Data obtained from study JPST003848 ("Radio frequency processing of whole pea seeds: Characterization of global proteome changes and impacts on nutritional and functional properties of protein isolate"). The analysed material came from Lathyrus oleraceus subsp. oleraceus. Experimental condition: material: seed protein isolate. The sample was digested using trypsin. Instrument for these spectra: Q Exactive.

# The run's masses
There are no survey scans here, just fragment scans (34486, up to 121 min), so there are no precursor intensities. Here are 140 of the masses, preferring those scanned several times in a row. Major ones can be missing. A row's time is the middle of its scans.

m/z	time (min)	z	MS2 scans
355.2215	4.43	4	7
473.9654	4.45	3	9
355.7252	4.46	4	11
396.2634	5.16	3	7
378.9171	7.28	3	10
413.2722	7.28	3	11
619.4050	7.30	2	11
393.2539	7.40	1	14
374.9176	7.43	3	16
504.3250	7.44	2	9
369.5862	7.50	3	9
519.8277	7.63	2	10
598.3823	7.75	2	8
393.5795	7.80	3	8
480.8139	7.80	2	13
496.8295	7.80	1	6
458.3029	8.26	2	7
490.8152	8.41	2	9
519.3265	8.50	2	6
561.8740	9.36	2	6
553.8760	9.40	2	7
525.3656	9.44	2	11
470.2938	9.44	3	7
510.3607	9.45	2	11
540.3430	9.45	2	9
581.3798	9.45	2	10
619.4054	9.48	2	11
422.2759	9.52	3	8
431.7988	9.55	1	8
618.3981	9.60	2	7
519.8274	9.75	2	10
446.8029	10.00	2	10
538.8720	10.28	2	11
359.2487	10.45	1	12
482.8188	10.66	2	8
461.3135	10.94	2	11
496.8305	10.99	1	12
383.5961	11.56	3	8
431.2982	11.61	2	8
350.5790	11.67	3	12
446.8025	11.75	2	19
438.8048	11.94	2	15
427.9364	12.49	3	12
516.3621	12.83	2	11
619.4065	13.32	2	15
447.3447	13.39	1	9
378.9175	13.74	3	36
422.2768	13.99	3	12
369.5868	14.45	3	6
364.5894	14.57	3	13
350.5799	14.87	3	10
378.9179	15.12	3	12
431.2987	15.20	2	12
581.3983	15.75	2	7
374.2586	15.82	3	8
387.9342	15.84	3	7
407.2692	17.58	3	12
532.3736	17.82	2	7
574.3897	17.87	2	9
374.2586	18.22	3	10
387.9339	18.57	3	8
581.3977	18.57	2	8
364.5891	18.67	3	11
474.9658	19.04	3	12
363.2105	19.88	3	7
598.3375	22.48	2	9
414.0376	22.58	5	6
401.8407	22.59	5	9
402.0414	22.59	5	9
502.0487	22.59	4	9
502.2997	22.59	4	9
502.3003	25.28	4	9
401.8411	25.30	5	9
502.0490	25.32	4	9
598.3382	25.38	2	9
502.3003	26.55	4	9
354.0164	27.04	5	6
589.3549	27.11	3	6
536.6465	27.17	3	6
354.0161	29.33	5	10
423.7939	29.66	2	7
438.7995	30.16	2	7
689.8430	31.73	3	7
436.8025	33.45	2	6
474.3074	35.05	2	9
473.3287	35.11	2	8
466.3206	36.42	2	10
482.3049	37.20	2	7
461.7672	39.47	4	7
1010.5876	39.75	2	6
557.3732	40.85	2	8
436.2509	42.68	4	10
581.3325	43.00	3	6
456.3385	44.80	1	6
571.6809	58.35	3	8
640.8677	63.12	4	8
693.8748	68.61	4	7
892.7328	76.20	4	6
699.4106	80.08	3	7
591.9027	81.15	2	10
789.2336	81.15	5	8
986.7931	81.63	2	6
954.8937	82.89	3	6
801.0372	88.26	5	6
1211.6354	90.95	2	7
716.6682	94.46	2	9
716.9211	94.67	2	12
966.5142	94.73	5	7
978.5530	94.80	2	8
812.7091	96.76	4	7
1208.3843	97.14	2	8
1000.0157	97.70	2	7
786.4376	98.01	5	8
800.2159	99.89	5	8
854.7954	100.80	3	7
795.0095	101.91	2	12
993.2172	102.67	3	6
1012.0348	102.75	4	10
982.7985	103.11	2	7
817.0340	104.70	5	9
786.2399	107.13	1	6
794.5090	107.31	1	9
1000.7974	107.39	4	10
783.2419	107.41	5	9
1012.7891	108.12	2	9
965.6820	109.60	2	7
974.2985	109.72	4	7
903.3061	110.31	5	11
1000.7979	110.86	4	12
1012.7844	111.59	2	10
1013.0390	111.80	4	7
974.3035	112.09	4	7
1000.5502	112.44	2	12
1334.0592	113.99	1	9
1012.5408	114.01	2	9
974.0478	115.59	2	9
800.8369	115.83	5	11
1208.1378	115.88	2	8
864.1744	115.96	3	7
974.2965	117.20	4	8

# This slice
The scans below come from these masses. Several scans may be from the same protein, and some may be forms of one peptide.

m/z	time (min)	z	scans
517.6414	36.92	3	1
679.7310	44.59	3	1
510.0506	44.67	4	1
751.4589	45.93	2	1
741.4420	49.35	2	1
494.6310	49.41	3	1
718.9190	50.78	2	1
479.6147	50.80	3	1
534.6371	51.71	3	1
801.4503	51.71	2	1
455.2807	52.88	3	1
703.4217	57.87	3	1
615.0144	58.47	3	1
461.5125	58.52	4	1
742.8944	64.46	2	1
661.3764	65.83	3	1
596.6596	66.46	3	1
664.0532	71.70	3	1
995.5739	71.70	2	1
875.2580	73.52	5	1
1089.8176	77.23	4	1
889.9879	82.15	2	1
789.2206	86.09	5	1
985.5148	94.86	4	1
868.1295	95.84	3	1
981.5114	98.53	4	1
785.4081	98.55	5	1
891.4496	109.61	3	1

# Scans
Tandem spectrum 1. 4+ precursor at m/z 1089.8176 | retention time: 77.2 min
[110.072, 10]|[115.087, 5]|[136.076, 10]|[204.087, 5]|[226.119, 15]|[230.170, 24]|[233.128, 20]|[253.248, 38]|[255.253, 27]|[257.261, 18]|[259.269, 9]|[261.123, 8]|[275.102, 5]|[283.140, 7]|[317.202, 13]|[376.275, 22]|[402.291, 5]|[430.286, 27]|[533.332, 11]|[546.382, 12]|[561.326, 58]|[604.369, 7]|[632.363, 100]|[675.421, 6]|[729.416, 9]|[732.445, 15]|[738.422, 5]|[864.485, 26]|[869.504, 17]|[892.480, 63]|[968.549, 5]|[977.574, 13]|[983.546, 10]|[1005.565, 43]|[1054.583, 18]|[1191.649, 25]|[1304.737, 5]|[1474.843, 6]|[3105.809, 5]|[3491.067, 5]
Assigned peaks: b(4)+ 632.36, b(6)+ 892.48, b(3)+ 561.33, b(7)+ 1005.57, b(2)+ 430.29, a(6)+ 864.49, y(9)+ 1191.65, whole tag 230.17, y(1)+ 376.28, internal PY-CO 233.13, y(8)+ 1054.58, y(6)+ 869.50, y(5)+ 732.45, internal PQ 226.12, a(7)+ 977.57, b(1)+ 317.20, y(3)+ 546.38, a(3)+ 533.33, y(7)+ 983.55, immonium Y 136.08, immonium H 110.07, b(5)+ 729.42, internal PY 261.12, internal PQG 283.14, a(4)+ 604.37, y(4)+ 675.42, y(12)+ 1474.84, a(2)+ 402.29, y(10)+ 1304.74
Sequence: [+229.1629]-SLMAPYLPQGGTGGGGSPYSEGGALYALGLIHANHGEGIK[+229.1629]
ID confidence: highly likely, 90%
Other contenders: none close

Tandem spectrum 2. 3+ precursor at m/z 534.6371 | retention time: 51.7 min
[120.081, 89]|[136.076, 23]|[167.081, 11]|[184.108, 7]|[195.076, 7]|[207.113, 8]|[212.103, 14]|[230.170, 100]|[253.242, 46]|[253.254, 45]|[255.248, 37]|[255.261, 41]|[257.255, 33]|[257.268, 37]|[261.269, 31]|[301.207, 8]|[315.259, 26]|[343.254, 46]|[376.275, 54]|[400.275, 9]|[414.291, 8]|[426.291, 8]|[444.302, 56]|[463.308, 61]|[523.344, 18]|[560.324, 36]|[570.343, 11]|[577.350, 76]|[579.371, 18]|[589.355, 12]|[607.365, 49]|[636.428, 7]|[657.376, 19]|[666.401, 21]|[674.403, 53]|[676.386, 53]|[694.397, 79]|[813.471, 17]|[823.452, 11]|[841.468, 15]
Assigned peaks: whole tag 230.17, immonium F 120.08, b(4)+ 694.40, y(3)+ 577.35, y(2)+ 463.31, b(2)+ 444.30, y(1)+ 376.28, b(4)-H2O+ 676.39, y(4)+ 674.40, b(3)+ 607.37, b(1)+ 343.25, y(3)-NH3+ 560.32, a(1)+ 315.26, immonium Y 136.08, a(4)+ 666.40, y(4)-NH3+ 657.38, a(3)+ 579.37, a(5)+ 813.47, b(5)+ 841.47, internal PN 212.10, b(3)-H2O+ 589.36, b(5)-H2O+ 823.45, b(2)-H2O+ 426.29, internal PN-CO 184.11
Sequence: [+229.1629]-ITYSFSPNSK[+229.1629]
ID confidence: almost certain, 99%
Other contenders: none close

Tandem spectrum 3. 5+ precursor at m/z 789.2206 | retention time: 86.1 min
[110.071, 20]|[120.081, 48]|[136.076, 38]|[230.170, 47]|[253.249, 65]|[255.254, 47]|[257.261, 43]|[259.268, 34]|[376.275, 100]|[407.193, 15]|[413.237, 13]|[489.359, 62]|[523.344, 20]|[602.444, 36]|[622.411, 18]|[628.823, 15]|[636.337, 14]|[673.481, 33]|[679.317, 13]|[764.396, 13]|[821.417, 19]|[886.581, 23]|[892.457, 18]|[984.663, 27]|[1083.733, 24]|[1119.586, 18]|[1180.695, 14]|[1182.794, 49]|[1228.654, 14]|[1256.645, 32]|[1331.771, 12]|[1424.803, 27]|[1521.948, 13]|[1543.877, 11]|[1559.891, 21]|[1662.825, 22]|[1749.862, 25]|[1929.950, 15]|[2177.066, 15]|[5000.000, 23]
Assigned peaks: y(1)+ 376.28, y(2)+ 489.36, immonium F 120.08, whole tag 230.17, immonium Y 136.08, y(3)+ 602.44, y(4)+ 673.48, b(12)+ 1256.65, b(17)+ 1749.86, b(16)+ 1662.83, immonium H 110.07, b(7)+ 821.42, b(11)+ 1119.59, b(8)+ 892.46, b(19)-H2O+ 1929.95, internal PPPD 407.19, b(12)++ 628.82, b(4)+ 636.34, b(6)+ 764.40
Sequence: [+229.1629]-MFAGAGGALGGHPPPDSPTLDSSEQVYISSLALLK[+229.1629]
ID confidence: highly likely, 90%
Other contenders: none close

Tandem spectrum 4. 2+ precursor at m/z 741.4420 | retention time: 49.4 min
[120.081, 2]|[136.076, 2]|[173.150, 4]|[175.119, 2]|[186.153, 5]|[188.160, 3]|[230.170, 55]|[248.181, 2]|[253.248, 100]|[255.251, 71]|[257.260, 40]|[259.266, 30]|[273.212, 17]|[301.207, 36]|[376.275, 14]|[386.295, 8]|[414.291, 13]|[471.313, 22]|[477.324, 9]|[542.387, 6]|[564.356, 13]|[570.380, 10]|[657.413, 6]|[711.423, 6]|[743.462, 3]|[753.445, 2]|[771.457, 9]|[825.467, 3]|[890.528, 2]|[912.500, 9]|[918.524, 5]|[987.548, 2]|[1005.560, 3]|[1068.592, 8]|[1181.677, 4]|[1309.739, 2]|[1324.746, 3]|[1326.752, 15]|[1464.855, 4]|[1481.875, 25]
Assigned peaks: whole tag 230.17, b(1)+ 301.21, prec+ 1481.88, b(3)+ 471.31, a(1)+ 273.21, y(1)+ 376.28, b(2)+ 414.29, y(3)+ 564.36, b(4)+ 570.38, y(6)+ 912.50, y(2)+ 477.32, b(6)+ 771.46, y(8)+ 1068.59, a(2)+ 386.30, b(5)+ 657.41, a(4)+ 542.39, y(4)+ 711.42, b(7)+ 918.52, y(9)+ 1181.68, y(5)+ 825.47, a(6)+ 743.46, b(8)+ 1005.56, immonium F 120.08, a(7)+ 890.53, b(6)-H2O+ 753.45, b(8)-H2O+ 987.55
Sequence: [+229.1629]-AIGVSNFSTK[+229.1629]
ID confidence: almost certain, 99%
Other contenders: none close

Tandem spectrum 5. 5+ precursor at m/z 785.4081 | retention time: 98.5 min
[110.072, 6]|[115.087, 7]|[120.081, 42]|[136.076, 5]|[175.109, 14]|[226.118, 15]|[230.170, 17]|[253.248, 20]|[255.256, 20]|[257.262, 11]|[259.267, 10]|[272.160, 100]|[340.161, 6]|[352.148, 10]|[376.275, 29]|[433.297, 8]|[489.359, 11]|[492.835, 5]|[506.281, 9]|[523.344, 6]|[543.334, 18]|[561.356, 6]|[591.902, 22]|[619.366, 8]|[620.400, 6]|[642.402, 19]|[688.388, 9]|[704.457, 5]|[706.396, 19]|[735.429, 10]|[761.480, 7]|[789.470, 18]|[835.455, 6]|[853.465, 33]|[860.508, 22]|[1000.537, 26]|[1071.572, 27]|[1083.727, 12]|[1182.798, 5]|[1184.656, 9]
Assigned peaks: immonium F 120.08, y(1)+ 376.28, b(6)+ 860.51, b(4)+ 642.40, b(3)+ 543.33, b(5)+ 789.47, whole tag 230.17, y(2)+ 489.36, y(4)+ 735.43, a(5)+ 761.48, immonium H 110.07, y(3)+ 620.40
Sequence: [+229.1629]-VVDVFAMPQSGTGVSVEAVDHVFQTNMLDMLK[+229.1629]
ID confidence: highly likely, 90%
Other contenders: none close

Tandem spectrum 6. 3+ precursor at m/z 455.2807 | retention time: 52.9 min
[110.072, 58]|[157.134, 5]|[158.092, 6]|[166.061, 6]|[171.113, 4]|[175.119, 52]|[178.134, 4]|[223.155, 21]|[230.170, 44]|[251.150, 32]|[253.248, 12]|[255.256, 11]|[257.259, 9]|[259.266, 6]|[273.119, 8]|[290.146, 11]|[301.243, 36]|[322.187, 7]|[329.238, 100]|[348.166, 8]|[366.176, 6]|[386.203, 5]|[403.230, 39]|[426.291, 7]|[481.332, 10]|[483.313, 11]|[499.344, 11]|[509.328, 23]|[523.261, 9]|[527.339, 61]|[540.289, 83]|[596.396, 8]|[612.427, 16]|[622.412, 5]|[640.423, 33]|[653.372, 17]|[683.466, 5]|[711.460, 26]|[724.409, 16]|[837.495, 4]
Assigned peaks: b(1)+ 329.24, y(4)+ 540.29, b(3)+ 527.34, immonium H 110.07, y(1)+ 175.12, whole tag 230.17, y(3)+ 403.23, a(1)+ 301.24, b(4)+ 640.42, internal IH 251.15, b(5)+ 711.46, b(3)-H2O+ 509.33, internal IH-CO 223.16, y(5)+ 653.37, a(4)+ 612.43, y(6)+ 724.41, a(3)+ 499.34, y(2)+ 290.15, y(4)-NH3+ 523.26, y(2)-NH3+ 273.12, internal AIH 322.19, b(2)+ 426.29, y(1)-NH3+ 158.09, internal HLD 366.18, y(3)-NH3+ 386.20, b(4)-H2O+ 622.41, a(5)+ 683.47, y(7)+ 837.50
Sequence: [+229.1629]-VPTLAIHLDR
ID confidence: almost certain, 99%
Other contenders: none close

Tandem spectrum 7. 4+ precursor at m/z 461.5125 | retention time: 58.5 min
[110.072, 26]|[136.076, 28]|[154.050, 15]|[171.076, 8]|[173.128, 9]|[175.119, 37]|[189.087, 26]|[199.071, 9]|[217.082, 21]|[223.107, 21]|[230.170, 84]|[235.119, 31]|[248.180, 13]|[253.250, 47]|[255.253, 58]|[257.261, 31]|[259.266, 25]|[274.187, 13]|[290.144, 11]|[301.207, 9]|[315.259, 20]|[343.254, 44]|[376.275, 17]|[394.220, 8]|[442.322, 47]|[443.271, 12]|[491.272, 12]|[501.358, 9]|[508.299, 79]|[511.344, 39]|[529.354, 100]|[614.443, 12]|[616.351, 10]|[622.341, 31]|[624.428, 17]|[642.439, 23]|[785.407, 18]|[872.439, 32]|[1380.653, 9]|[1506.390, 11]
Assigned peaks: b(3)+ 529.35, whole tag 230.17, y(4)+ 508.30, b(2)+ 442.32, b(1)+ 343.25, b(3)-H2O+ 511.34, y(1)+ 175.12, y(7)+ 872.44, y(5)+ 622.34, internal PH 235.12, immonium Y 136.08, immonium H 110.07, internal SE-CO 189.09, b(4)+ 642.44, internal SE 217.08, a(1)+ 315.26, y(6)+ 785.41, b(4)-H2O+ 624.43, y(2)+ 274.19, y(4)-NH3+ 491.27, a(4)+ 614.44, a(3)+ 501.36, internal SE-H2O 199.07, y(3)-NH3+ 394.22
Sequence: [+229.1629]-IVSLLSESYNPHVR
ID confidence: almost certain, 99%
Other contenders: none close

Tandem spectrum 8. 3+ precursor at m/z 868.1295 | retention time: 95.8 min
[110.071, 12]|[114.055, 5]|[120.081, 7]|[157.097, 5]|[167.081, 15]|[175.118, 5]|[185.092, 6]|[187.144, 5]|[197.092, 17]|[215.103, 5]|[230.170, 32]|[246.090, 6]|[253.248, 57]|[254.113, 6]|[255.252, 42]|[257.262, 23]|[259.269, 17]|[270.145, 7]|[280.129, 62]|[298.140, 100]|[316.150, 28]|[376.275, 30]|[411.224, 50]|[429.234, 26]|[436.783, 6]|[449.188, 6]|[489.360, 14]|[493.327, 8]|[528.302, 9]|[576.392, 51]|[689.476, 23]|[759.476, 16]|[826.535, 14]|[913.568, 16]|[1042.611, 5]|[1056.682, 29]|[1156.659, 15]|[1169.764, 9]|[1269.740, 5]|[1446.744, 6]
Assigned peaks: b(3)-H2O+ 298.14, y(3)+ 576.39, b(4)-H2O+ 411.22, whole tag 230.17, y(1)+ 376.28, b(3)+ 316.15, b(4)+ 429.23, y(4)+ 689.48, b(2)-H2O+ 197.09, y(6)+ 913.57, y(8)+ 1156.66, y(2)+ 489.36, y(5)+ 826.54, immonium H 110.07, b(5)+ 528.30, internal GGM 246.09, b(15)+ 1446.74, b(2)+ 215.10, y(9)+ 1269.74, b(1)+ 114.06, y(7)+ 1042.61
Sequence: [+42.0106]-ATTLVSSAGGMLAMLNESHLSLK[+229.1629]
ID confidence: almost certain, 99%
Other contenders: none close

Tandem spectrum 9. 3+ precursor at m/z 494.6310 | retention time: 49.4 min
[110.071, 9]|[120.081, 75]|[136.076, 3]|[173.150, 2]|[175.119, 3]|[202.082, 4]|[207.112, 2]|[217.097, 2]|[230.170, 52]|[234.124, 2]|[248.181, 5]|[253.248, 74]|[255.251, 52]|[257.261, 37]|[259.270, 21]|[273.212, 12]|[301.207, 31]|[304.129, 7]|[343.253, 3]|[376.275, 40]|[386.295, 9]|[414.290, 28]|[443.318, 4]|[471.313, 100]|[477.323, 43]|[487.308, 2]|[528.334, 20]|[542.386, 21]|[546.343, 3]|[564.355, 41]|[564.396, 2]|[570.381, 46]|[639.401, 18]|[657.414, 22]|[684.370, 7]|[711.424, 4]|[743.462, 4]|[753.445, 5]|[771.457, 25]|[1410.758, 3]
The same neutral mass as scan 4, in a different charge state and at about the same time. The peaks in common include that scan's b(3)+, b(4)+, b(5)+, b(6)+, y(1)+, y(2)+, y(3)+ and y(4)+.
Assigned peaks: b(3)+ 471.31, immonium F 120.08, whole tag 230.17, b(4)+ 570.38, y(2)+ 477.32, y(3)+ 564.36, y(1)+ 376.28, b(1)+ 301.21, b(2)+ 414.29, b(6)+ 771.46, b(5)+ 657.41, a(4)+ 542.39, b(5)-H2O+ 639.40, a(1)+ 273.21, a(2)+ 386.30, b(6)-H2O+ 753.45, internal SN 202.08, a(3)+ 443.32, a(6)+ 743.46, y(4)+ 711.42, y(3)-H2O+ 546.34
Sequence: [+229.1629]-AIGVSNFSTK[+229.1629]
ID confidence: almost certain, 99%
Other contenders: none close

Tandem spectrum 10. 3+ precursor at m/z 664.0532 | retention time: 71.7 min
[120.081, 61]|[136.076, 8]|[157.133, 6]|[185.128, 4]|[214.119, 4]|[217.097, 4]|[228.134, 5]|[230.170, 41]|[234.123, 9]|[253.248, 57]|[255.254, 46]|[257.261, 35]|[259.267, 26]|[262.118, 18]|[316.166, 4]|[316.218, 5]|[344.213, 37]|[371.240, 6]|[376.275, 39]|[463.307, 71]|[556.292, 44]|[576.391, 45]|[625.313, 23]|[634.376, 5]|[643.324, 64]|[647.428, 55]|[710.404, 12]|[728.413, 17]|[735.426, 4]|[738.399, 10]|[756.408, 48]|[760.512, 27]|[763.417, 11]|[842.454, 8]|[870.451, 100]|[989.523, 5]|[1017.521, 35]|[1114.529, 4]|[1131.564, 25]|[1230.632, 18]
Assigned peaks: b(6)+ 870.45, y(2)+ 463.31, b(4)+ 643.32, immonium F 120.08, y(4)+ 647.43, b(5)+ 756.41, y(3)+ 576.39, b(3)+ 556.29, whole tag 230.17, y(1)+ 376.28, b(1)+ 344.21, b(7)+ 1017.52, y(5)+ 760.51, b(8)+ 1131.56, b(4)-H2O+ 625.31, internal NF 262.12, b(9)+ 1230.63, a(5)+ 728.41, b(5)-H2O+ 738.40, internal NF-CO 234.12, a(6)+ 842.45, internal IA-CO 157.13, a(7)+ 989.52, internal LN 228.13, a(1)+ 316.22, b(8)-NH3+ 1114.53, internal IA 185.13, internal NV 214.12
Sequence: [+229.1629]-NPDSLNFNVIAISK[+229.1629]
ID confidence: almost certain, 99%
Other contenders: none close

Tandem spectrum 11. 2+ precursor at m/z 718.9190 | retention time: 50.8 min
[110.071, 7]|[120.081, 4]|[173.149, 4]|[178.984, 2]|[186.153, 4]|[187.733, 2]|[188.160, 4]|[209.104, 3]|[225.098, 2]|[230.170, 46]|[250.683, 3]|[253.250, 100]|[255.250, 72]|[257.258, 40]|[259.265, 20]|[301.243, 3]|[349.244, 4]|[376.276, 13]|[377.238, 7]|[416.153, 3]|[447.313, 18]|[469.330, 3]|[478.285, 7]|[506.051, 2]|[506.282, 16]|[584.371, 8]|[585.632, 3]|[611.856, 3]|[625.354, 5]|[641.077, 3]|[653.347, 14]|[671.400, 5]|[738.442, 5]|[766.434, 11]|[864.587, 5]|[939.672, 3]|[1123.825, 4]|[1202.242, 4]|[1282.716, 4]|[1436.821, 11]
Assigned peaks: whole tag 230.17, y(2)+ 447.31, b(2)+ 506.28, b(3)+ 653.35, y(1)+ 376.28, prec+ 1436.82, b(4)+ 766.43, y(3)+ 584.37, b(1)+ 377.24, immonium H 110.07, a(2)+ 478.29, a(4)+ 738.44, y(4)+ 671.40, a(3)+ 625.35, a(1)+ 349.24, immonium F 120.08
Sequence: [+229.1629]-FEFLSHAK[+229.1629]
ID confidence: almost certain, 99%
Other contenders: none close

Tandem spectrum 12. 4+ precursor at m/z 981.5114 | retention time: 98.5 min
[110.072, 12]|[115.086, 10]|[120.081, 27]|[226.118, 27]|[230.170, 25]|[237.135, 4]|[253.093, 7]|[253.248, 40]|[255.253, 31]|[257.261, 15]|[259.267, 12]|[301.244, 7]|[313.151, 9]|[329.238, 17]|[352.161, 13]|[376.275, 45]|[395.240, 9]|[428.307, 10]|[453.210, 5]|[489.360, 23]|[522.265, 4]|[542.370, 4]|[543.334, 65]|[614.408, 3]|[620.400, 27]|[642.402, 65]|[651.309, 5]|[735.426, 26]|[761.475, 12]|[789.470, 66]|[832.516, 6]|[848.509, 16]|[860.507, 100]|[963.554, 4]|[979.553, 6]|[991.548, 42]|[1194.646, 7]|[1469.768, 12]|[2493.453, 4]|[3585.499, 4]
The same neutral mass as scan 5, at another charge and at about the same time. Shared peaks include scan 5's b(3)+, b(4)+, b(5)+, b(6)+, y(1)+, y(2)+, y(3)+ and y(4)+.
Assigned peaks: b(6)+ 860.51, b(5)+ 789.47, b(3)+ 543.33, b(4)+ 642.40, y(1)+ 376.28, b(7)+ 991.55, y(3)+ 620.40, internal PQ 226.12, immonium F 120.08, y(4)+ 735.43, whole tag 230.17, y(2)+ 489.36, b(1)+ 329.24, y(5)+ 848.51, internal VDH 352.16, a(5)+ 761.48, immonium H 110.07, y(10)+ 1469.77, b(2)+ 428.31, internal PQS 313.15, a(1)+ 301.24, y(8)+ 1194.65, internal DH 253.09, y(6)+ 979.55, a(6)+ 832.52, internal HV 237.14, a(7)+ 963.55, a(4)+ 614.41
Sequence: [+229.1629]-VVDVFAMPQSGTGVSVEAVDHVFQTNMLDMLK[+229.1629]
ID confidence: highly likely, 90%
Other contenders: none close

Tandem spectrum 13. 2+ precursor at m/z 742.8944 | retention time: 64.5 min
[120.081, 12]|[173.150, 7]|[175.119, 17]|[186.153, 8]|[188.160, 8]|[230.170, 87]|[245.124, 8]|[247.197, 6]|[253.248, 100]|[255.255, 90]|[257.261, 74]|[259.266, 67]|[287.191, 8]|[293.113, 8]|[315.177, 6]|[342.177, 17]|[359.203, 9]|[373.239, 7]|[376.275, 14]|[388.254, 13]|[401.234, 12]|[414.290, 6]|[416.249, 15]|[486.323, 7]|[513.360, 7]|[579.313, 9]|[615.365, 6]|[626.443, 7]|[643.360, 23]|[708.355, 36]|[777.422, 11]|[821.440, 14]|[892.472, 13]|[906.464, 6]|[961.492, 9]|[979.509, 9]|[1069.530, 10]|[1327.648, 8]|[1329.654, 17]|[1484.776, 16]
Assigned peaks: whole tag 230.17, b(3)+ 708.36, y(3)-NH3+ 342.18, y(1)+ 175.12, prec+ 1484.78, b(1)+ 416.25, b(4)+ 821.44, a(1)+ 388.25, b(5)+ 892.47, immonium F 120.08, y(7)+ 777.42, y(9)+ 1069.53, y(3)+ 359.20, b(2)+ 579.31, b(6)+ 979.51, b(6)-H2O+ 961.49, y(2)-NH3+ 245.12, y(8)+ 906.46
Sequence: [+229.1629]-WYEIASFPSR
ID confidence: almost certain, 99%
Other contenders: none close

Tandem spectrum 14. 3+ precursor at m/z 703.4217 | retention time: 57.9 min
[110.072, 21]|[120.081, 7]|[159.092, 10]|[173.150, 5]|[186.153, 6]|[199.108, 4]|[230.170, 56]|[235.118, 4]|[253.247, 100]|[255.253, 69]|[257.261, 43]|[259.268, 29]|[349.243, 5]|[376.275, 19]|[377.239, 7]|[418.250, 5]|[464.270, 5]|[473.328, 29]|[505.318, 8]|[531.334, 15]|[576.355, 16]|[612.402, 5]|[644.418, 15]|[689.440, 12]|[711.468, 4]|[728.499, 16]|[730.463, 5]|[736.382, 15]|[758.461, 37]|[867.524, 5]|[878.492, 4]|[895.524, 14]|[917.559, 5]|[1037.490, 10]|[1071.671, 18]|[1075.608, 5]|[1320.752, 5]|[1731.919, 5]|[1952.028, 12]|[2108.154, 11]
Assigned peaks: whole tag 230.17, b(5)+ 758.46, immonium H 110.07, y(1)+ 376.28, y(3)+ 576.36, b(4)+ 644.42, b(3)+ 531.33, b(6)+ 895.52, y(4)+ 689.44, y(2)+ 505.32, a(6)+ 867.52, b(2)+ 418.25, b(8)-H2O+ 1075.61, b(10)+ 1320.75, a(5)+ 730.46, b(6)-NH3+ 878.49
Sequence: [+229.1629]-TSLLNHPTLNVIAEK[+229.1629]
ID confidence: almost certain, 99%
Other contenders: none close
Apparently also in the isolation window: [+229.1629]-FSTGNWDTLEVRPK[+229.1629], 3+, precursor 703.39. Ions: b(2)+ 464.27, y(2)+ 473.33, y(4)+ 728.50, b(5)+ 736.38, b(7)+ 1037.49, y(7)+ 1071.67, y(13)+ 1731.92

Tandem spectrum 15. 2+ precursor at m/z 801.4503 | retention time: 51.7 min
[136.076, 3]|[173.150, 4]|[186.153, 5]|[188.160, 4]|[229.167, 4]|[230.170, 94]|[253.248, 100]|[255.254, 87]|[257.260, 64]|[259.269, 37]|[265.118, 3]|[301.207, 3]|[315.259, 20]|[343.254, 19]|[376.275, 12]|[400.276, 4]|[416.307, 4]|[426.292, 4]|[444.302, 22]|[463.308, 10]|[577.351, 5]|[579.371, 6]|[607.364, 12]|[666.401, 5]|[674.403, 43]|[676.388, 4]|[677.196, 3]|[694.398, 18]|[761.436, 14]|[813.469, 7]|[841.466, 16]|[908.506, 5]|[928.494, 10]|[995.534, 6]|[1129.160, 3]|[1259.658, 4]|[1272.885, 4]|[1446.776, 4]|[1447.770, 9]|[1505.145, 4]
The same neutral mass as scan 2, at another charge and at about the same time. Shared peaks include scan 2's b(2)+, b(3)+, b(4)+, b(5)+, y(1)+, y(2)+, y(3)+ and y(4)+.
Assigned peaks: whole tag 230.17, y(4)+ 674.40, b(2)+ 444.30, a(1)+ 315.26, b(1)+ 343.25, b(4)+ 694.40, b(5)+ 841.47, y(5)+ 761.44, b(3)+ 607.36, y(1)+ 376.28, y(2)+ 463.31, b(6)+ 928.49, a(5)+ 813.47, a(3)+ 579.37, y(7)+ 995.53, a(4)+ 666.40, y(3)+ 577.35, y(6)+ 908.51, y(9)+ 1259.66, a(2)+ 416.31, b(4)-H2O+ 676.39, b(2)-H2O+ 426.29, immonium Y 136.08
Sequence: [+229.1629]-ITYSFSPNSK[+229.1629]
ID confidence: almost certain, 99%
Other contenders: none close

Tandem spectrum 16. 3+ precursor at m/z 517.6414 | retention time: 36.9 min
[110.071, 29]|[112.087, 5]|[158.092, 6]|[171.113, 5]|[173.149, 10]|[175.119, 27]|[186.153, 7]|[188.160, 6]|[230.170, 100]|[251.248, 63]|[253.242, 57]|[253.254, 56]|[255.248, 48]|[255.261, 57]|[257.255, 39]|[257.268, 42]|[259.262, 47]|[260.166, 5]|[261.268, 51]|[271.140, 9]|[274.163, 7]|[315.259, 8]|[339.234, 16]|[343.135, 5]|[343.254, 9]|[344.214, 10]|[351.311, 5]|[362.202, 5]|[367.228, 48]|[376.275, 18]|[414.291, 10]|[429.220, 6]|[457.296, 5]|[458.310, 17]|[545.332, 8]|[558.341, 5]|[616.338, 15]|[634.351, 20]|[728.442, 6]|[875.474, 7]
Assigned peaks: whole tag 230.17, b(1)+ 367.23, immonium H 110.07, y(1)+ 175.12, b(4)-H2O+ 634.35, y(4)+ 458.31, a(1)+ 339.23, internal VNG 271.14, b(3)-H2O++ 274.16, y(7)+ 728.44, y(1)-NH3+ 158.09, immonium R-NH3 112.09, b(5)++ 362.20
Sequence: [+229.1629]-HPTSAVNGVLIGR picked at isotope +1
ID confidence: more likely than not, 80%
Other contenders: none close

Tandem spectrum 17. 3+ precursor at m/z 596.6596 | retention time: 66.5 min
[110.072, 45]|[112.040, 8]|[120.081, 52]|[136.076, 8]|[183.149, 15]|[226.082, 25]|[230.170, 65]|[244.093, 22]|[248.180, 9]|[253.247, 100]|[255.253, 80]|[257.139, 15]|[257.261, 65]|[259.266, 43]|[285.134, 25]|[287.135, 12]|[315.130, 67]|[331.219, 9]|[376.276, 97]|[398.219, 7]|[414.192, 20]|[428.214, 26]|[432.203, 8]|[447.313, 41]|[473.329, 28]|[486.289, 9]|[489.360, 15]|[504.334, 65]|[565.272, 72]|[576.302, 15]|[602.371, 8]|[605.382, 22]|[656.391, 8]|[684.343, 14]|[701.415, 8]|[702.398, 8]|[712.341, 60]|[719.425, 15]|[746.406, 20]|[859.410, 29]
Assigned peaks: y(1)+ 376.28, b(5)+ 565.27, b(3)+ 315.13, y(3)+ 504.33, whole tag 230.17, b(6)+ 712.34, immonium F 120.08, immonium H 110.07, y(2)+ 447.31, b(7)+ 859.41, b(4)+ 428.21, b(2)-H2O+ 226.08, internal HF 285.13, y(4)+ 605.38, b(2)+ 244.09, y(5)+ 719.43, internal HF-CO 257.14, a(6)+ 684.34, a(3)+ 287.14, y(5)-NH3+ 702.40, y(5)-H2O+ 701.42, internal HFF 432.20, internal IHF 398.22
Sequence: [+42.0106]-SNAIHFFPLNTGAK[+229.1629]
ID confidence: almost certain, 99%
Other contenders: none close

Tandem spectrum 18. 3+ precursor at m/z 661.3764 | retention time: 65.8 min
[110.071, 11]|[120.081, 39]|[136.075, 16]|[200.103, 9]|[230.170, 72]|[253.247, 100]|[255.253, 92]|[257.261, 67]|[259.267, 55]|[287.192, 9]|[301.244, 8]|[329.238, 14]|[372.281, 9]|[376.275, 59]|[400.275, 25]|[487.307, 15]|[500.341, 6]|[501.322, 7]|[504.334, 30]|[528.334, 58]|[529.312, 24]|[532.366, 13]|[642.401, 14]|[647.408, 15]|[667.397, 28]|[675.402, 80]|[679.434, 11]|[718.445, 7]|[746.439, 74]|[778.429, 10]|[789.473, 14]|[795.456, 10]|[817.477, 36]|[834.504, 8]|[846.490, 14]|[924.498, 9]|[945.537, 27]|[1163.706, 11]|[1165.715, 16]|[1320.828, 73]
Assigned peaks: b(4)+ 675.40, b(5)+ 746.44, whole tag 230.17, y(1)+ 376.28, b(3)+ 528.33, immonium F 120.08, b(6)+ 817.48, y(2)+ 504.33, y(3)+ 667.40, b(7)+ 945.54, b(2)+ 400.28, immonium Y 136.08, y(2)-NH3+ 487.31, a(4)+ 647.41, b(1)+ 329.24, y(4)-NH3+ 778.43, y(4)+ 795.46, y(5)+ 924.50, a(2)+ 372.28, internal AQ 200.10, a(1)+ 301.24, a(5)+ 718.45, a(3)+ 500.34
Sequence: [+229.1629]-VAQFAAQLEQYQK[+229.1629]
ID confidence: almost certain, 99%
Other contenders: none close
Apparently also in the isolation window: [+229.1629]-GLELFGVK[+229.1629], 2+, precursor 660.92. Ions: y(3)+ 532.37, b(4)+ 642.40, y(4)+ 679.43, b(5)+ 789.47, b(6)+ 846.49

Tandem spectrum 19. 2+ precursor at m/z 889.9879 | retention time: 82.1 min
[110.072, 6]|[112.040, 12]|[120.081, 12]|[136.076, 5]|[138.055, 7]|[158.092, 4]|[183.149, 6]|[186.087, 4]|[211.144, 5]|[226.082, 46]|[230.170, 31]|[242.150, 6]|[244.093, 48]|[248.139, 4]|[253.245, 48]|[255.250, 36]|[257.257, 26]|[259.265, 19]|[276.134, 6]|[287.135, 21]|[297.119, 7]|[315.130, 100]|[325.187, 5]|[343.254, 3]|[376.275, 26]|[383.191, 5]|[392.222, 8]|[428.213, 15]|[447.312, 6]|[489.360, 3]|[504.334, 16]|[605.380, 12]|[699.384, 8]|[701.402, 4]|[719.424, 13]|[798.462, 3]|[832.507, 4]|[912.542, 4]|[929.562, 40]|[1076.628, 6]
Assigned peaks: b(3)+ 315.13, b(2)+ 244.09, b(2)-H2O+ 226.08, y(7)+ 929.56, whole tag 230.17, y(1)+ 376.28, a(3)+ 287.14, y(3)+ 504.33, b(4)+ 428.21, y(5)+ 719.42, immonium F 120.08, y(4)+ 605.38, b(3)-H2O+ 297.12, y(2)+ 447.31, y(8)+ 1076.63, internal PL-CO 183.15, internal QF 276.13, internal IQ 242.15, internal PLN 325.19, internal PL 211.14, internal QF-CO 248.14, internal NA 186.09, internal NA-CO 158.09, y(6)+ 832.51, y(7)-NH3+ 912.54
Sequence: [+42.0106]-SNAIQFFPLNTGAK[+229.1629]
ID confidence: almost certain, 99%
Other contenders: none close

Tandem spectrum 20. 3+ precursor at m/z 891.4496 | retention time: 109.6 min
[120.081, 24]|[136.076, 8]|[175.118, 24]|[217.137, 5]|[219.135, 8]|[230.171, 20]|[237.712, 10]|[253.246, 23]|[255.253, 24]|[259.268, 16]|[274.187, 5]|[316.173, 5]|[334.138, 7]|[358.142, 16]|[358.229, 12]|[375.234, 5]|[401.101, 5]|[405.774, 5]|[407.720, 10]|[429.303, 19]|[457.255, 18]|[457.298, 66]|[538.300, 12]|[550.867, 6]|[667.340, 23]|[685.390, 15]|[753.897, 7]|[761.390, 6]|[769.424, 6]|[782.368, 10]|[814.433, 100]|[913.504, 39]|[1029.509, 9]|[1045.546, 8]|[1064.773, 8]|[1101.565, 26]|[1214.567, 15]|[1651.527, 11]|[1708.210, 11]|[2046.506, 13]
Assigned peaks: b(6)+ 814.43, b(3)+ 457.30, b(7)+ 913.50, b(9)+ 1101.57, y(1)+ 175.12, immonium F 120.08, y(5)+ 667.34, whole tag 230.17, a(3)+ 429.30, internal PME 358.14, y(10)+ 1214.57, b(5)+ 685.39, b(2)+ 358.23, y(4)+ 538.30, y(6)+ 782.37, immonium Y 136.08, internal GEF 334.14, y(3)+ 375.23, y(2)+ 274.19
Sequence: [+229.1629]-AGVPMEVMGLMLGEFVDEYTVR
ID confidence: almost certain, 99%
Other contenders: none close

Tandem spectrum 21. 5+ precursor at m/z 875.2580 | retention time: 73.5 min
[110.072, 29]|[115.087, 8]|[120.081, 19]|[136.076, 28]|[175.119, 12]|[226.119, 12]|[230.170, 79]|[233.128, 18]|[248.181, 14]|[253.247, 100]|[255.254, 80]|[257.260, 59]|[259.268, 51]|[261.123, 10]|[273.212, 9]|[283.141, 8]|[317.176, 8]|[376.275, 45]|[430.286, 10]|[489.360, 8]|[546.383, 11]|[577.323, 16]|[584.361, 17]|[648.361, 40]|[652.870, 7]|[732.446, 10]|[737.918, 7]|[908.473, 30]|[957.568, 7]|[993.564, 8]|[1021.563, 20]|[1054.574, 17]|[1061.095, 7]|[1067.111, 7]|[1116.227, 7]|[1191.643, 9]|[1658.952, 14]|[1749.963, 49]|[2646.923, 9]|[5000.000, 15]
Against scan 1, this peptide measures about 16.01 Da heavier. The peaks in common include that scan's b(2)+, y(1)+, y(3)+, y(5)+, y(8)+ and y(9)+. Moved by the same mass: that scan's b(4)+ to 648.36, b(6)+ to 908.47, b(7)+ to 1021.56.
Assigned peaks: whole tag 230.17, y(1)+ 376.28, b(4)+ 648.36, b(6)+ 908.47, immonium H 110.07, immonium Y 136.08, b(7)+ 1021.56, y(8)+ 1054.57, b(4)-CH4SO+ 584.36, b(3)+ 577.32, y(14)+ 1658.95, y(3)+ 546.38, b(2)+ 430.29, y(5)+ 732.45, y(9)+ 1191.64, internal PQG 283.14, a(7)+ 993.56, y(2)+ 489.36, y(12)++ 737.92, y(10)++ 652.87
Sequence: [+229.1629]-SLM[+15.9949]APYLPQGGTGGGGSPYSEGGALYALGLIHANHGEGIK[+229.1629]
ID confidence: highly likely, 90%
Other contenders: none close

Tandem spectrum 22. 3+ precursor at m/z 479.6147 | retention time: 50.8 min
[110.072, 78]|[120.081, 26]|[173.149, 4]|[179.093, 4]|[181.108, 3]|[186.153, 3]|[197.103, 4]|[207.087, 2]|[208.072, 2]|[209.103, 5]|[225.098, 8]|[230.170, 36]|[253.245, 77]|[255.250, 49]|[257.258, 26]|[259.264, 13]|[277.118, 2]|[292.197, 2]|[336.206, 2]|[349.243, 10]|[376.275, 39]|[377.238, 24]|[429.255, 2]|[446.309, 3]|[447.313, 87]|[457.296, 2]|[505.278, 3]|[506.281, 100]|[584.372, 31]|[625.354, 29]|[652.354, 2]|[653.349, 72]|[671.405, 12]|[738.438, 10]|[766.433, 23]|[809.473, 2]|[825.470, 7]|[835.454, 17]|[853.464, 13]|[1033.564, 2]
The same neutral mass as scan 11, at another charge and at about the same time. The peaks in common include that scan's b(1)+, b(2)+, b(3)+, b(4)+, y(1)+, y(2)+, y(3)+ and y(4)+.
Assigned peaks: b(2)+ 506.28, y(2)+ 447.31, immonium H 110.07, b(3)+ 653.35, y(1)+ 376.28, whole tag 230.17, y(3)+ 584.37, a(3)+ 625.35, immonium F 120.08, b(1)+ 377.24, b(4)+ 766.43, b(5)-H2O+ 835.45, b(5)+ 853.46, y(4)+ 671.41, a(4)+ 738.44, a(1)+ 349.24, internal SH 225.10, a(5)+ 825.47, internal HA 209.10, internal SH-CO 197.10, internal HA-CO 181.11, internal SH-H2O 207.09, internal EF 277.12, y(4)++ 336.21
Sequence: [+229.1629]-FEFLSHAK[+229.1629]
ID confidence: almost certain, 99%
Other contenders: none close

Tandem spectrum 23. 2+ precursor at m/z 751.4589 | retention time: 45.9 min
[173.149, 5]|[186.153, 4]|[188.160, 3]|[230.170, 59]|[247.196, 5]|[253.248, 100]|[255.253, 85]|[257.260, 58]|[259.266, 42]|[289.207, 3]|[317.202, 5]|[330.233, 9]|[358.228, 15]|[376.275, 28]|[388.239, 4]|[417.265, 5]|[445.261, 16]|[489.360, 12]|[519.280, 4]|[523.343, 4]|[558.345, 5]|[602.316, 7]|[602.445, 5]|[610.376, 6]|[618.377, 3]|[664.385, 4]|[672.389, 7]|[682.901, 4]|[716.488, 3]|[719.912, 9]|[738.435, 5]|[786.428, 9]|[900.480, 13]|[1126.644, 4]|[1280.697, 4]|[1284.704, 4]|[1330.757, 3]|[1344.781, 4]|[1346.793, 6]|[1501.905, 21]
Assigned peaks: whole tag 230.17, y(1)+ 376.28, prec+ 1501.91, b(2)+ 445.26, b(1)+ 358.23, b(6)+ 900.48, y(2)+ 489.36, a(1)+ 330.23, b(5)+ 786.43, b(4)+ 672.39, b(3)+ 558.35, a(2)+ 417.27, y(3)+ 602.45, b(8)+ 1126.64, y(4)+ 716.49
Sequence: [+229.1629]-QSLNNNLLK[+229.1629]
ID confidence: almost certain, 99%
Other contenders: none close

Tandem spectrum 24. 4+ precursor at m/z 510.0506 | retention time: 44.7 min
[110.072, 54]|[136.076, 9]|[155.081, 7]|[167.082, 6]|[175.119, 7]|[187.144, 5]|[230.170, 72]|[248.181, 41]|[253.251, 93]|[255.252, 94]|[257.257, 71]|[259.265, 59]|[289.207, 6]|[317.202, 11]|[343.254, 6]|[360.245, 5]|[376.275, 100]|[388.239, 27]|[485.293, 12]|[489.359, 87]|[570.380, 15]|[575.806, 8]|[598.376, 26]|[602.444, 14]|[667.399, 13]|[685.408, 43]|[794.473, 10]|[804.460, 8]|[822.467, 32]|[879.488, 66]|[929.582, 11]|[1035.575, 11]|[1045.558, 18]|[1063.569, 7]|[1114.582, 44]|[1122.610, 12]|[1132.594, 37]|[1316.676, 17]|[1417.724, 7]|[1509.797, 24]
Assigned peaks: y(1)+ 376.28, y(2)+ 489.36, whole tag 230.17, b(7)+ 879.49, immonium H 110.07, b(5)+ 685.41, b(10)-H2O+ 1132.59, b(6)+ 822.47, b(2)+ 388.24, b(4)+ 598.38, b(9)-H2O+ 1045.56, b(12)-H2O+ 1316.68, a(4)+ 570.38, y(3)+ 602.44, b(5)-H2O+ 667.40, b(3)+ 485.29, b(1)+ 317.20, a(9)+ 1035.58, a(6)+ 794.47, b(10)++ 575.81, b(6)-H2O+ 804.46, b(9)+ 1063.57, internal GP 155.08, b(13)-H2O+ 1417.72, a(1)+ 289.21, a(2)+ 360.25
Sequence: [+229.1629]-SAPISHGPSSPSTLLK[+229.1629]
ID confidence: almost certain, 99%
Other contenders: none close

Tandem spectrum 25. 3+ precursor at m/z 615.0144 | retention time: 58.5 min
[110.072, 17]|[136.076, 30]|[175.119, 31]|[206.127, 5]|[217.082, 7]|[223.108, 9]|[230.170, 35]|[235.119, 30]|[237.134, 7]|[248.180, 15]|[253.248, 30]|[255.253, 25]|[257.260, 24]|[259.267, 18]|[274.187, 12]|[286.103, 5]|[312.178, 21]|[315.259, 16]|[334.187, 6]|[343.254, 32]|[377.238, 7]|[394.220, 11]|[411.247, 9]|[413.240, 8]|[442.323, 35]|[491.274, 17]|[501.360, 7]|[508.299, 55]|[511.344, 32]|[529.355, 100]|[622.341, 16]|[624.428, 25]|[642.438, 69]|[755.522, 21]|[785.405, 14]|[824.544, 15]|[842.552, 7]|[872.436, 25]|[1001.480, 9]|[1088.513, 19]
The same neutral mass as scan 7, in a different charge state and at about the same time. Recurring here: scan 7's b(3)+, b(4)+, y(1)+, y(2)+, y(4)+, y(5)+, y(6)+ and y(7)+.
Assigned peaks: b(3)+ 529.36, b(4)+ 642.44, y(4)+ 508.30, b(2)+ 442.32, whole tag 230.17, b(3)-H2O+ 511.34, b(1)+ 343.25, y(1)+ 175.12, internal PH 235.12, immonium Y 136.08, b(4)-H2O+ 624.43, y(7)+ 872.44, b(5)+ 755.52, y(9)+ 1088.51, immonium H 110.07, y(4)-NH3+ 491.27, y(5)+ 622.34, a(1)+ 315.26, b(6)-H2O+ 824.54, y(6)+ 785.41, y(2)+ 274.19, y(3)-NH3+ 394.22, y(8)+ 1001.48, y(3)+ 411.25, b(6)+ 842.55, internal SE 217.08, a(3)+ 501.36, internal HV 237.13, internal PHV 334.19, y(3)++ 206.13
Sequence: [+229.1629]-IVSLLSESYNPHVR
ID confidence: almost certain, 99%
Other contenders: none close

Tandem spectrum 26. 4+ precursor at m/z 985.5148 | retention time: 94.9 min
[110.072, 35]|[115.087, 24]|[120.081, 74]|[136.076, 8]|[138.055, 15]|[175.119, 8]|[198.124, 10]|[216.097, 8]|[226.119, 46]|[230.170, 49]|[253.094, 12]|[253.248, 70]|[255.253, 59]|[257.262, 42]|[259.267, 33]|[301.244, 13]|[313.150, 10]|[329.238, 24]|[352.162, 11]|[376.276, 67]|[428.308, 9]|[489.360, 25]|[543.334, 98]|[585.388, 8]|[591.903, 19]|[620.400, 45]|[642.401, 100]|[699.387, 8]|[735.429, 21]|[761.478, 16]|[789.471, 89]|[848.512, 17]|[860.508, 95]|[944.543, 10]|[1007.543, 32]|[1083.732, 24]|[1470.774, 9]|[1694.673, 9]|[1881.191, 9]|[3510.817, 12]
Compared with scan 12, the neutral mass is about 16.01 Da heavier. Recurring here: that scan's b(4)+, b(5)+, b(6)+, y(1)+, y(2)+, y(3)+, y(4)+ and y(5)+. Moved by the same mass: that scan's b(7)+ to 1007.54.
Assigned peaks: b(4)+ 642.40, b(3)+ 543.33, b(6)+ 860.51, b(5)+ 789.47, immonium F 120.08, y(1)+ 376.28, whole tag 230.17, internal PQ 226.12, y(3)+ 620.40, immonium H 110.07, b(7)+ 1007.54, y(2)+ 489.36, b(1)+ 329.24, y(4)+ 735.43, y(5)+ 848.51, a(5)+ 761.48, a(1)+ 301.24, internal DH 253.09, internal VDH 352.16, internal PQ-CO 198.12, internal PQS 313.15, b(13)-CH4SO+ 1470.77, b(2)+ 428.31, internal QS 216.10
Sequence: [+229.1629]-VVDVFAM[+15.9949]PQSGTGVSVEAVDHVFQTNMLDMLK[+229.1629]
ID confidence: highly likely, 90%
Other contenders: none close

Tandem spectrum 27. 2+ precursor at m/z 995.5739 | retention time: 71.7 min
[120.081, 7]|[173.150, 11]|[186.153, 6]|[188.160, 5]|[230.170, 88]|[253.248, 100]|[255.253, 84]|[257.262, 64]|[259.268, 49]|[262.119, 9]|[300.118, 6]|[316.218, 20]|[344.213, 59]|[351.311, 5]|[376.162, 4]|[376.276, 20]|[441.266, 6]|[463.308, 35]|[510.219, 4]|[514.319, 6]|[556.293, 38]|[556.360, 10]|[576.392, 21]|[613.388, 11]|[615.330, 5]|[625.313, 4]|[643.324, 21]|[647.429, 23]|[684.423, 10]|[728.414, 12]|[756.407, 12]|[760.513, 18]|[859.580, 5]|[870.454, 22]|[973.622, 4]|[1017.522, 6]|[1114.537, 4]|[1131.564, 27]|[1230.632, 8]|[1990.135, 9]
The same neutral mass as scan 10, at another charge and at about the same time. Shared peaks include scan 10's b(7)+, b(8)+, b(9)+, y(1)+, y(2)+, y(3)+, y(4)+ and y(5)+.
Assigned peaks: whole tag 230.17, b(1)+ 344.21, b(3)+ 556.29, y(2)+ 463.31, b(8)+ 1131.56, y(4)+ 647.43, b(6)+ 870.45, y(3)+ 576.39, b(4)+ 643.32, a(1)+ 316.22, y(1)+ 376.28, y(5)+ 760.51, b(5)+ 756.41, a(5)+ 728.41, internal NF 262.12, prec+ 1990.14, b(9)+ 1230.63, immonium F 120.08, internal PDS 300.12, b(2)+ 441.27, b(7)+ 1017.52, y(6)+ 859.58, a(4)+ 615.33, y(7)+ 973.62, internal NFN 376.16, b(4)-H2O+ 625.31, b(8)-NH3+ 1114.54
Sequence: [+229.1629]-NPDSLNFNVIAISK[+229.1629]
ID confidence: almost certain, 99%
Other contenders: none close

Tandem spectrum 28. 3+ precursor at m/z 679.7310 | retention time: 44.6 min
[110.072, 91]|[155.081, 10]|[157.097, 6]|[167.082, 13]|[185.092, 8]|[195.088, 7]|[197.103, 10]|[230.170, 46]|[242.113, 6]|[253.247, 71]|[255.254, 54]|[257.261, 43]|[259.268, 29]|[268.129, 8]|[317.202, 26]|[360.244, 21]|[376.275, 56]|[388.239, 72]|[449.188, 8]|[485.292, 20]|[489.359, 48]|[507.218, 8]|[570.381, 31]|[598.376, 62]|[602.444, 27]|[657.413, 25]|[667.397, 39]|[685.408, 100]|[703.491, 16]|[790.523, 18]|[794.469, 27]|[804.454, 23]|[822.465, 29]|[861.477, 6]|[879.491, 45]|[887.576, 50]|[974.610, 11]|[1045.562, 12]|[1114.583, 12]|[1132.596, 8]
Same neutral mass as scan 24, at another charge and at about the same time. Recurring here: that scan's b(3)+, b(4)+, b(5)+, b(6)+, b(7)+, y(1)+, y(2)+ and y(3)+.
Assigned peaks: b(5)+ 685.41, immonium H 110.07, b(2)+ 388.24, b(4)+ 598.38, y(1)+ 376.28, y(6)+ 887.58, y(2)+ 489.36, whole tag 230.17, b(7)+ 879.49, b(5)-H2O+ 667.40, a(4)+ 570.38, b(6)+ 822.47, y(3)+ 602.44, a(6)+ 794.47, b(1)+ 317.20, a(5)+ 657.41, b(6)-H2O+ 804.45, a(2)+ 360.24, b(3)+ 485.29, y(5)+ 790.52, y(4)+ 703.49, internal PS-H2O 167.08, b(9)-H2O+ 1045.56, y(7)+ 974.61, internal GP 155.08, b(10)-H2O+ 1132.60, internal PS 185.09, internal HG 195.09, b(7)-H2O+ 861.48, internal GPS 242.11, internal PS-CO 157.10
Sequence: [+229.1629]-SAPISHGPSSPSTLLK[+229.1629]
ID confidence: almost certain, 99%
Other contenders: none close

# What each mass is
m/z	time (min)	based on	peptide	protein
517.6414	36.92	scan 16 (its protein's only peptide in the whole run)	[+229.1629]-HPTSAVNGVLIGR picked at isotope +1 (uncertain)	MPN domain-containing protein (A0A9D4Y6M4), if the peptide is right (rests on one peptide)
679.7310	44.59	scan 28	[+229.1629]-SAPISHGPSSPSTLLK[+229.1629]	Ubiquitin carboxyl-terminal hydrolase (A0A9D4XC05)
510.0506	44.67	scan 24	[+229.1629]-SAPISHGPSSPSTLLK[+229.1629]	Ubiquitin carboxyl-terminal hydrolase (A0A9D4XC05)
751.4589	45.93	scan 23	[+229.1629]-QSLNNNLLK[+229.1629]	Alpha-soluble NSF attachment protein (A0A9D4WW82)
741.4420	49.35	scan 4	[+229.1629]-AIGVSNFSTK[+229.1629]	NADPH-dependent aldo-keto reductase (A0A9D4XF56)
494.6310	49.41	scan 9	[+229.1629]-AIGVSNFSTK[+229.1629]	NADPH-dependent aldo-keto reductase (A0A9D4XF56)
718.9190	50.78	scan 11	[+229.1629]-FEFLSHAK[+229.1629]	26S proteasome non-ATPase regulatory subunit 1 homolog (A0A9D4ZTB4)
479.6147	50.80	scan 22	[+229.1629]-FEFLSHAK[+229.1629]	26S proteasome non-ATPase regulatory subunit 1 homolog (A0A9D4ZTB4)
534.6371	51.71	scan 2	[+229.1629]-ITYSFSPNSK[+229.1629]	Aspartyl aminopeptidase (A0A9D4WUR9)
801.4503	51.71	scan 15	[+229.1629]-ITYSFSPNSK[+229.1629]	Aspartyl aminopeptidase (A0A9D4WUR9)
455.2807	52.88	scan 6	[+229.1629]-VPTLAIHLDR	Aspartyl aminopeptidase (A0A9D4WUR9)
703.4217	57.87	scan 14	[+229.1629]-TSLLNHPTLNVIAEK[+229.1629]	a variant or close relative of NADPH-dependent aldo-keto reductase (A0A9D4XF56)
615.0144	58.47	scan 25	[+229.1629]-IVSLLSESYNPHVR	26S proteasome non-ATPase regulatory subunit 1 homolog (A0A9D4ZTB4)
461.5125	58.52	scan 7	[+229.1629]-IVSLLSESYNPHVR	26S proteasome non-ATPase regulatory subunit 1 homolog (A0A9D4ZTB4)
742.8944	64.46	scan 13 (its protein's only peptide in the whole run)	[+229.1629]-WYEIASFPSR	Lipocalin/cytosolic fatty-acid binding domain-containing protein (A0A9D4YKB6) (rests on one peptide)
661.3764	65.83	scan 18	[+229.1629]-VAQFAAQLEQYQK[+229.1629]	Alpha-soluble NSF attachment protein (A0A9D4WW82)
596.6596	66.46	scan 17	[+42.0106]-SNAIHFFPLNTGAK[+229.1629]	a variant or close relative of NADPH-dependent aldo-keto reductase (A0A9D4XF56)
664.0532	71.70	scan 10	[+229.1629]-NPDSLNFNVIAISK[+229.1629]	Ubiquitin carboxyl-terminal hydrolase (A0A9D4XC05)
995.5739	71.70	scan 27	[+229.1629]-NPDSLNFNVIAISK[+229.1629]	Ubiquitin carboxyl-terminal hydrolase (A0A9D4XC05)
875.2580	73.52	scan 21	[+229.1629]-SLM[+15.9949]APYLPQGGTGGGGSPYSEGGALYALGLIHANHGEGIK[+229.1629]	26S proteasome non-ATPase regulatory subunit 1 homolog (A0A9D4ZTB4)
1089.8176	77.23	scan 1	[+229.1629]-SLMAPYLPQGGTGGGGSPYSEGGALYALGLIHANHGEGIK[+229.1629]	26S proteasome non-ATPase regulatory subunit 1 homolog (A0A9D4ZTB4)
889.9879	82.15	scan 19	[+42.0106]-SNAIQFFPLNTGAK[+229.1629]	NADPH-dependent aldo-keto reductase (A0A9D4XF56)
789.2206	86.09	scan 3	[+229.1629]-MFAGAGGALGGHPPPDSPTLDSSEQVYISSLALLK[+229.1629]	Variant 2, multicatalytic endopeptidase (A0A9D4W281)
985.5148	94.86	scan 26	[+229.1629]-VVDVFAM[+15.9949]PQSGTGVSVEAVDHVFQTNMLDMLK[+229.1629]	Variant 2, multicatalytic endopeptidase (A0A9D4W281)
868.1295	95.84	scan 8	[+42.0106]-ATTLVSSAGGMLAMLNESHLSLK[+229.1629]	26S proteasome non-ATPase regulatory subunit 1 homolog (A0A9D4ZTB4)
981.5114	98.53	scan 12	[+229.1629]-VVDVFAMPQSGTGVSVEAVDHVFQTNMLDMLK[+229.1629]	Variant 2, multicatalytic endopeptidase (A0A9D4W281)
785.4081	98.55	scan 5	[+229.1629]-VVDVFAMPQSGTGVSVEAVDHVFQTNMLDMLK[+229.1629]	Variant 2, multicatalytic endopeptidase (A0A9D4W281)
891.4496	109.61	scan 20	[+229.1629]-AGVPMEVMGLMLGEFVDEYTVR	Variant 2, multicatalytic endopeptidase (A0A9D4W281)

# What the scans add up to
- Scans 1, 7, 8, 11, 21, 22 and 25: 4 peptides of 26S proteasome non-ATPase regulatory subunit 1 homolog (KIW84_070205, A0A9D4ZTB4). These scans cover residues 2-24, 435-474, 651-664 and 815-822 of its 1005 residues.
- Scans 2, 6 and 15: 2 peptides of Aspartyl aminopeptidase (KIW84_054054, A0A9D4WUR9). These scans cover residues 159-168 and 333-342 of its 487 residues.
- Scans 3, 5, 12, 20 and 26: 3 peptides of Variant 2, multicatalytic endopeptidase (KIW84_060305, A0A9D4W281). These scans cover residues 10-44 and 51-104 of its 313 residues.
- Scans 4, 9, 14, 17 and 19: 4 peptides of NADPH-dependent aldo-keto reductase (KIW84_043343, A0A9D4XF56) or of its close relatives.
- Scans 10, 24, 27 and 28: 2 peptides of Ubiquitin carboxyl-terminal hydrolase (KIW84_042275, A0A9D4XC05). These scans cover residues 184-199 and 212-225 of its 227 residues.
- Scans 18 and 23: 2 peptides of Alpha-soluble NSF attachment protein (KIW84_053848, A0A9D4WW82). These scans cover residues 158-170 and 181-189 of its 289 residues.